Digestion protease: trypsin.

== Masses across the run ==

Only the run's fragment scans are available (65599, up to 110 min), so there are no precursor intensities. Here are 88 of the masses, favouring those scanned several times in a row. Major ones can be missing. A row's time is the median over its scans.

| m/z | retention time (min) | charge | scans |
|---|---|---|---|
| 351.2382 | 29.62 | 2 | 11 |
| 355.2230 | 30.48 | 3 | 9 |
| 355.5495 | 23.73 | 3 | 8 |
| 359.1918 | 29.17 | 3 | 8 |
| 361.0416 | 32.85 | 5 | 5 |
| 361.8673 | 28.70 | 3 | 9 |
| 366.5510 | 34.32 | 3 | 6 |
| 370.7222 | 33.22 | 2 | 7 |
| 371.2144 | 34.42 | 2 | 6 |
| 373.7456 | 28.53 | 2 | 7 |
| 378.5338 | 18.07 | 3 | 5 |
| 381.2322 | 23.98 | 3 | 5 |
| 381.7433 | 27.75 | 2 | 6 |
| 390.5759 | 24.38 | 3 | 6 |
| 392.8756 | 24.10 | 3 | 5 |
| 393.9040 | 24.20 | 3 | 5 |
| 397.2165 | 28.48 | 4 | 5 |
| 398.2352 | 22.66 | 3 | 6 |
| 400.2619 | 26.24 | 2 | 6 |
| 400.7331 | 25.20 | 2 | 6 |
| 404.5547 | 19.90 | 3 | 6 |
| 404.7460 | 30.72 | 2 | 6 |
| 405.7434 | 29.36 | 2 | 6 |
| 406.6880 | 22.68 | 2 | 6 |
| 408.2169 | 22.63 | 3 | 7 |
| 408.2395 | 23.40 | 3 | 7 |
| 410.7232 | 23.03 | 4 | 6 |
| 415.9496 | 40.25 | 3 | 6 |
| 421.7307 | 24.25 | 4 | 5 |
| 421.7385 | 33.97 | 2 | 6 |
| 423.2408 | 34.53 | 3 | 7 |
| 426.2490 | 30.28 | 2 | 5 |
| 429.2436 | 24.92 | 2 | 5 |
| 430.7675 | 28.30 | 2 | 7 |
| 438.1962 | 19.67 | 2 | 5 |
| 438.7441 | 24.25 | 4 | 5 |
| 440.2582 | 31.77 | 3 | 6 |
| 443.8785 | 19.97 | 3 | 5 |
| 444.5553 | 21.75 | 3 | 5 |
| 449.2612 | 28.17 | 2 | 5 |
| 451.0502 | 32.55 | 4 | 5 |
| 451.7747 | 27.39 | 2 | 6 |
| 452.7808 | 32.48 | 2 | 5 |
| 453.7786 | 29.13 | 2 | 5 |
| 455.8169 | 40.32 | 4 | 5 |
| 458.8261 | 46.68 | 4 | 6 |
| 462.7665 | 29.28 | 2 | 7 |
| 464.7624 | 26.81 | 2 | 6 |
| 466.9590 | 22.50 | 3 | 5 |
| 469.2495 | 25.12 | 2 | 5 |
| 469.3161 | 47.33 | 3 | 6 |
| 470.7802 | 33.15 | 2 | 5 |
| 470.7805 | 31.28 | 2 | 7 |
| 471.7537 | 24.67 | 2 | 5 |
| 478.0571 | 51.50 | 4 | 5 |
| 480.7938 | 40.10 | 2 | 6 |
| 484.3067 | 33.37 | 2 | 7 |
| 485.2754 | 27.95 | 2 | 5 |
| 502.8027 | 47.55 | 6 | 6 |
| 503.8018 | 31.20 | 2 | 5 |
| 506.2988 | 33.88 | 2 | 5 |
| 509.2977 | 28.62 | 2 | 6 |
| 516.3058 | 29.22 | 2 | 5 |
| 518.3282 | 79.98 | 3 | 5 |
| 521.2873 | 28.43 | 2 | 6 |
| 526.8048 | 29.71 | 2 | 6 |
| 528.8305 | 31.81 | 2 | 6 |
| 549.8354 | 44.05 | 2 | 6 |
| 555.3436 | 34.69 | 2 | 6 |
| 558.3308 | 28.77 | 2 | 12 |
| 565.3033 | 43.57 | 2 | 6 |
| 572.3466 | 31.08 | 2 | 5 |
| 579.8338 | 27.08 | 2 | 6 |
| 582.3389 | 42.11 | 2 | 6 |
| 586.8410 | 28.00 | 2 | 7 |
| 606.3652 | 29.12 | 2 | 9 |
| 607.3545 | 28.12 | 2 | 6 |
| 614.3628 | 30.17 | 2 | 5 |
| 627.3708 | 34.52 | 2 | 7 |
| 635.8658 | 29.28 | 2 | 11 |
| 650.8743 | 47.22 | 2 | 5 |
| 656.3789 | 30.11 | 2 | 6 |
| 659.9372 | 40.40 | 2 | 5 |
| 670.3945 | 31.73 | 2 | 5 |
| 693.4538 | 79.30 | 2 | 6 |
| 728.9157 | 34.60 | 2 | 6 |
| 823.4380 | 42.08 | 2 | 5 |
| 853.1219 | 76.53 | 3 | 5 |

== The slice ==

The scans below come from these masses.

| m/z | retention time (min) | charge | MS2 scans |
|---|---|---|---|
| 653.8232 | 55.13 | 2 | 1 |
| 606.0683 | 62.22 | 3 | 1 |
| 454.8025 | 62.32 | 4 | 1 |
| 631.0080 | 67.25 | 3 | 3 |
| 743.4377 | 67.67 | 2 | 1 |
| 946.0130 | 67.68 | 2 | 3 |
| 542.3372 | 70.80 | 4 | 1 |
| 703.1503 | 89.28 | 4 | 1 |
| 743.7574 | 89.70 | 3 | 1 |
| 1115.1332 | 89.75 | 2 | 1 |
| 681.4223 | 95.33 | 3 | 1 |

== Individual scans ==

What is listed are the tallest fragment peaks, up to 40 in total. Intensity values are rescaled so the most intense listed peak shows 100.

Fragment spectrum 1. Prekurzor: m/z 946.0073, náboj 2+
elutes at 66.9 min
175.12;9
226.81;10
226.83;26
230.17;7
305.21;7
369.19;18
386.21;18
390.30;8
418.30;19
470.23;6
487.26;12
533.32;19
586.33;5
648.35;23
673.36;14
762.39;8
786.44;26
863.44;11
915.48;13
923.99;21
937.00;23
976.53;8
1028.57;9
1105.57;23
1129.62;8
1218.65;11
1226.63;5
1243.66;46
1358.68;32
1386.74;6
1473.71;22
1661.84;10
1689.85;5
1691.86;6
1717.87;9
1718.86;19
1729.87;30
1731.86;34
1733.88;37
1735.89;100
Assignments:
175.12	y1 +R
386.21	y3 +PN
487.26	y4 +T
586.33	y5 +V
673.36	y6 +S
786.44	y7 +I
915.48	y8 +E
1028.57	y9 +I
1129.62	y10 +T
1243.66	y11 +N
1358.68	y12 +D
1473.71	y13 +D
418.30	b1 +[TMTpro]-L
533.32	b2 +D
648.35	b3 +D
762.39	b4 +N
863.44	b5 +T
976.53	b6 +I
1105.57	b7 +E
1218.65	b8 +I
369.19	y3-NH3
470.23	y4-NH3
1226.63	y11-NH3
1386.74	b10-H2O
390.30	a1
937.00	prec-H2O^2
305.21	tag ion
Best candidate: [TMTpro]-LDDNTIEISVTPNR (very high, 99%)

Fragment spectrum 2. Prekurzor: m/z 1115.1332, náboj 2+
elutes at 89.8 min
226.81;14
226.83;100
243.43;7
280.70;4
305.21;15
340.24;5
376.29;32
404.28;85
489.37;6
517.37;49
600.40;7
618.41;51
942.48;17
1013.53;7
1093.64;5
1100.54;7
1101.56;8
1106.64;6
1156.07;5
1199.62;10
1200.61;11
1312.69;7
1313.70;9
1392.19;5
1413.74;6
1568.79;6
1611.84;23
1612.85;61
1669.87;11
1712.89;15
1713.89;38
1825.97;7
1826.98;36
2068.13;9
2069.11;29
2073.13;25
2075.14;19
Assignments:
942.48	y8
1013.53	y9 +A
1100.54	y10 +S
1199.62	y11 +V
1312.69	y12 +I
1413.74	y13 +T
1611.84	y15 +PT
1712.89	y16 +T
1825.97	y17 +I
404.28	b1 +[TMTpro]-V
517.37	b2 +I
618.41	b3 +T
600.40	b3-H2O
376.29	a1
489.37	a2
1106.64	prec-NH3^2
305.21	tag ion
1313.70	y12 M+1
Best candidate: [TMTpro]-VITPTTIVSAPGVFYFGR (very high, 99%)

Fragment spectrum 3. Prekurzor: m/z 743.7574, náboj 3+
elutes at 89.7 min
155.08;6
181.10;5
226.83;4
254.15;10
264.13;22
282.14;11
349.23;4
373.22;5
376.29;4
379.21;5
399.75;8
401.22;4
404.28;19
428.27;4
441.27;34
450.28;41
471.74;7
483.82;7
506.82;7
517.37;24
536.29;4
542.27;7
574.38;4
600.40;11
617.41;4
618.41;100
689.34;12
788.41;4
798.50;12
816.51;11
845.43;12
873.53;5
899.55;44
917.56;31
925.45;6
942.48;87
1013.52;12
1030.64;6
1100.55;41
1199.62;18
Same neutral mass as scan 2, at another charge and at about the same time. Recurring here: that scan's b1, b2, b3, y8, y9, y10 and y11.
Assignments:
379.21	y3 +FGR
542.27	y4 +Y
689.34	y5 +F
788.41	y6 +V
845.43	y7 +G
942.48	y8 +P
471.74	y8^2
1013.52	y9 +A
1100.55	y10 +S
1199.62	y11 +V
404.28	b1 +[TMTpro]-V
517.37	b2 +I
618.41	b3 +T
816.51	b5 +PT
917.56	b6 +T
1030.64	b7 +I
925.45	y8-NH3
600.40	b3-H2O
798.50	b5-H2O
899.55	b6-H2O
376.29	a1
155.08	int(PG)
254.15	int(PGV)
401.22	int(PGVF)
Best candidate: [TMTpro]-VITPTTIVSAPGVFYFGR (very high, 99%)

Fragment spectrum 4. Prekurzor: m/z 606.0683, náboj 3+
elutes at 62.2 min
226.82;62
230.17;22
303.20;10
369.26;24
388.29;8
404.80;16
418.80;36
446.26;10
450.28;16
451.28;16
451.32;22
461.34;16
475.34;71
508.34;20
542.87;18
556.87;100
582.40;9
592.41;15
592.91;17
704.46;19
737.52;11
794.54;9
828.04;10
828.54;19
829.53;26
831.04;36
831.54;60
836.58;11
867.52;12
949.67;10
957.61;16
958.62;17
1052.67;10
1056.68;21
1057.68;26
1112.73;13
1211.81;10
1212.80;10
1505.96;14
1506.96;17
Assignments:
451.32	y1 +K[TMTpro]
508.34	y2 +G
303.20	y3^2 +P
704.46	y4 +V
867.52	y5 +Y
737.52	b1 +[TMTpro]-K[TMTpro]
369.26	b1^2
836.58	b2 +V
418.80	b2^2
949.67	b3 +I
475.34	b3^2
1112.73	b4 +Y
556.87	b4^2
1211.81	b5 +V
1212.80	b5 M+1
Best candidate: [TMTpro]-K[TMTpro]VIYVPGK[TMTpro] (very high, 99%)

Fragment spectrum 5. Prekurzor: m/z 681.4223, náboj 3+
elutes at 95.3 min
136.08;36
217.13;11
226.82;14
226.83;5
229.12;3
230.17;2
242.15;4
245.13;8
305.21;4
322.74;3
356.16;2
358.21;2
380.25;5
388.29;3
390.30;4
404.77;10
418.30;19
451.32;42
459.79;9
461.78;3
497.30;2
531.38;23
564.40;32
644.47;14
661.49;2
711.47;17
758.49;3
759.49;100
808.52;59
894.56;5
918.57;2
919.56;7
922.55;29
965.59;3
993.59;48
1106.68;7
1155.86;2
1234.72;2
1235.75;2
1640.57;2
Assignments:
451.32	y1 +K[TMTpro]
564.40	y2 +L
711.47	y3 +F
808.52	y4 +P
404.77	y4^2
418.30	b1 +[TMTpro]-L
531.38	b2 +L
644.47	b3 +L
759.49	b4 +D
922.55	b5 +Y
993.59	b6 +A
1106.68	b7 +I
1234.72	b8 +Q
919.56	y5-NH3
390.30	a1
894.56	a5
217.13	int(PF-CO)
229.12	int(LD)
242.15	int(IQ)
245.13	int(PF)
358.21	int(PFL)
136.08	Imm-Y
305.21	tag ion
Best candidate: [TMTpro]-LLLDYAIQPFLK[TMTpro] (very high, 99%)

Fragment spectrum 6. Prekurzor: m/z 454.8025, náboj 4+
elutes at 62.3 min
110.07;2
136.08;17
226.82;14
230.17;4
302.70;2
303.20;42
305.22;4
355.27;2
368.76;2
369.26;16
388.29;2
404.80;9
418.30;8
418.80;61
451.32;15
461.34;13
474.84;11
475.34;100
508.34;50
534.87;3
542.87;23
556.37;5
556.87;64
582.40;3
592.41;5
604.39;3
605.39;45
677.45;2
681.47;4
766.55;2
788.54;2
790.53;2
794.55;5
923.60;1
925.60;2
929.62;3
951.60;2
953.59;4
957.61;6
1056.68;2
Same neutral mass as scan 4, in a different charge state and at about the same time. The peaks in common include scan 4's b1^2, b2^2, b3^2, b4^2, y1, y2 and y3^2.
Assignments:
451.32	y1 +K[TMTpro]
508.34	y2 +G
605.39	y3 +P
303.20	y3^2
369.26	b1^2 +[TMTpro]-K[TMTpro]
418.80	b2^2 +V
475.34	b3^2 +I
556.87	b4^2 +Y
136.08	Imm-Y
305.22	tag ion
Best candidate: [TMTpro]-K[TMTpro]VIYVPGK[TMTpro] (very high, 99%)

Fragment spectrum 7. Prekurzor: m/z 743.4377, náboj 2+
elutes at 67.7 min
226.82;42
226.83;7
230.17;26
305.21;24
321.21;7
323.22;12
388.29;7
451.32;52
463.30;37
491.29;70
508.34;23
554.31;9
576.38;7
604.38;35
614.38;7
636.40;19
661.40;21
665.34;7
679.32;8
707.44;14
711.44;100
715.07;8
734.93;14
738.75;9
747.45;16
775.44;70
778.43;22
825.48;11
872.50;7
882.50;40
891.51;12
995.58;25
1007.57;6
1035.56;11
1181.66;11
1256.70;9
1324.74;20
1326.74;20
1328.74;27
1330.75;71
Assignments:
451.32	y1 +K[TMTpro]
614.38	y2 +Y
711.44	y3 +P
825.48	y4 +N
882.50	y5 +G
995.58	y6 +I
491.29	b1 +[TMTpro]-W
604.38	b2 +I
661.40	b3 +G
775.44	b4 +N
872.50	b5 +P
1035.56	b6 +Y
463.30	a1
576.38	a2
747.45	a4
1007.57	a6
734.93	prec-NH3^2
305.21	tag ion
Best candidate: [TMTpro]-WIGNPYK[TMTpro] (very high, 99%)
Probably mixed in: [TMTpro]-EGSSLLGSDAGELAGAGK[TMTpro], charge 3, m/z 743.07; its peaks: y2 508.34, y4 636.40, b4 665.34, y5 707.44, b5 778.43, b6 891.51

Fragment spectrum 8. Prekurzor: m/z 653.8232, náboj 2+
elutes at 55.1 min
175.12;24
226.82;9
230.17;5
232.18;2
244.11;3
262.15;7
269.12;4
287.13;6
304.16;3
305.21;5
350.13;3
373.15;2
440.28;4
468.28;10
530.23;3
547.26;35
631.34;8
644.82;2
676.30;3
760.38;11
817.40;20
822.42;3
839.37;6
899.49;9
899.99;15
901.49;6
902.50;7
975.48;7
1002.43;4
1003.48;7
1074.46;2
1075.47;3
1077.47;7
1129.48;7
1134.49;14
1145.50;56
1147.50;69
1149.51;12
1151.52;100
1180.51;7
Assignments:
175.12	y1 +R
304.16	y2 +E
547.26	y4 +GW
676.30	y5 +E
839.37	y6 +Y
468.28	b1 +[TMTpro]-Y
631.34	b2 +Y
760.38	b3 +E
817.40	b4 +G
1003.48	b5 +W
287.13	y2-NH3
530.23	y4-NH3
440.28	a1
975.48	a5
644.82	prec-H2O^2
350.13	int(YEG)
373.15	int(EGW)
305.21	tag ion
Best candidate: [TMTpro]-YYEGWER (very high, 99%)

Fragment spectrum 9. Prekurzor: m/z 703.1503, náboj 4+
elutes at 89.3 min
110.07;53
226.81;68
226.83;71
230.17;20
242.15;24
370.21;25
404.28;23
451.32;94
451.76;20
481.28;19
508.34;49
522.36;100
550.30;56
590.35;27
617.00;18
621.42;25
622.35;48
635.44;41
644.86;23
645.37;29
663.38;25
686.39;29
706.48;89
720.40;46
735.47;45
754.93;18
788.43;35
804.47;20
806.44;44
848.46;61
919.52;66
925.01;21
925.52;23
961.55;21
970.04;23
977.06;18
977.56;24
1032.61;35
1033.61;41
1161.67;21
Assignments:
451.32	y1 +K[TMTpro]
508.34	y2 +G
621.42	y3 +L
735.47	y4 +N
550.30	b2 +[TMTpro]-MN
663.38	b3 +I
720.40	b4 +G
848.46	b5 +Q
961.55	b6 +I
645.37	b3-H2O
925.01	b14-H2O^2
110.07	Imm-H
Best candidate: [TMTpro]-MNIGQILEVHLGWAAHNLGK[TMTpro] (high, 90%)

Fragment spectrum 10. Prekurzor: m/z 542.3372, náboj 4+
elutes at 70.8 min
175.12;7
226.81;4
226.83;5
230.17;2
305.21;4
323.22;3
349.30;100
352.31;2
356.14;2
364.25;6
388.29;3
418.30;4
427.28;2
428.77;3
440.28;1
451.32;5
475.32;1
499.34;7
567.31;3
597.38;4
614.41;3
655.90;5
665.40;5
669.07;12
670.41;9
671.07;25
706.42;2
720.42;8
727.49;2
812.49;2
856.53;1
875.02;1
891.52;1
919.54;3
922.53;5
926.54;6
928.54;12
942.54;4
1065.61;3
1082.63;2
Assignments:
175.12	y1 +R
614.41	y5
727.49	y6 +I
364.25	y6^2
856.53	y7 +E
428.77	y7^2
1082.63	y9 +PE
875.02	y12^2 +FK[TMTpro]S
418.30	b1 +[TMTpro]-L
499.34	b3^2 +FK[TMTpro]
655.90	b6^2 +SPE
720.42	b7^2 +E
812.49	b9^2 +IA
427.28	y3-NH3
597.38	y5-NH3
1065.61	y9-NH3
356.14	int(PEE)
305.21	tag ion
Best candidate: [TMTpro]-LFK[TMTpro]SPEEIAVLRR (very high, 99%)

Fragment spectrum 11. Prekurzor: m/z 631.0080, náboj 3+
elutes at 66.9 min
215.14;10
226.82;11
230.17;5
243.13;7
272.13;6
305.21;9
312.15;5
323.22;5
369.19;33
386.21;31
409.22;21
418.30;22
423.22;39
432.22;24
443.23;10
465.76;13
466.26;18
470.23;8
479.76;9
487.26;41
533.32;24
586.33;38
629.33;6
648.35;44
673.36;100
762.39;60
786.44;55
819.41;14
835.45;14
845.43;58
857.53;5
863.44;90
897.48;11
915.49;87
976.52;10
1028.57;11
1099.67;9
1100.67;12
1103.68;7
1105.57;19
The same neutral mass as scan 1, at another charge and at about the same time. Recurring here: that scan's b7, y3, y4, y5, y6, y7, y8 and y9.
Assignments:
386.21	y3 +PNR
487.26	y4 +T
586.33	y5 +V
673.36	y6 +S
786.44	y7 +I
915.49	y8 +E
1028.57	y9 +I
418.30	b1 +[TMTpro]-L
533.32	b2 +D
648.35	b3 +D
762.39	b4 +N
863.44	b5 +T
976.52	b6 +I
1105.57	b7 +E
272.13	y2-NH3
369.19	y3-NH3
470.23	y4-NH3
897.48	y8-H2O
845.43	b5-H2O
835.45	a5
215.14	int(TI)
243.13	int(IE)
305.21	tag ion
Best candidate: [TMTpro]-LDDNTIEISVTPNR (very high, 99%)

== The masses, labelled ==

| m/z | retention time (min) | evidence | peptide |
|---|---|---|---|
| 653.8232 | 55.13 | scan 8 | [TMTpro]-YYEGWER |
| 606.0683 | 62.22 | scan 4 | [TMTpro]-K[TMTpro]VIYVPGK[TMTpro] |
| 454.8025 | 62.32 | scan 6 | [TMTpro]-K[TMTpro]VIYVPGK[TMTpro] |
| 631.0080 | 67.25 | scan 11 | [TMTpro]-LDDNTIEISVTPNR |
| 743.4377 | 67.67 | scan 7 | [TMTpro]-WIGNPYK[TMTpro] |
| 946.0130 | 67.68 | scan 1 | [TMTpro]-LDDNTIEISVTPNR |
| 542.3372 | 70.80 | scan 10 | [TMTpro]-LFK[TMTpro]SPEEIAVLRR |
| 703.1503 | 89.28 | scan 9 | [TMTpro]-MNIGQILEVHLGWAAHNLGK[TMTpro] |
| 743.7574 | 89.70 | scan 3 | [TMTpro]-VITPTTIVSAPGVFYFGR |
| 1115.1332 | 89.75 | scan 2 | [TMTpro]-VITPTTIVSAPGVFYFGR |
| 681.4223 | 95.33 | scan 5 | [TMTpro]-LLLDYAIQPFLK[TMTpro] |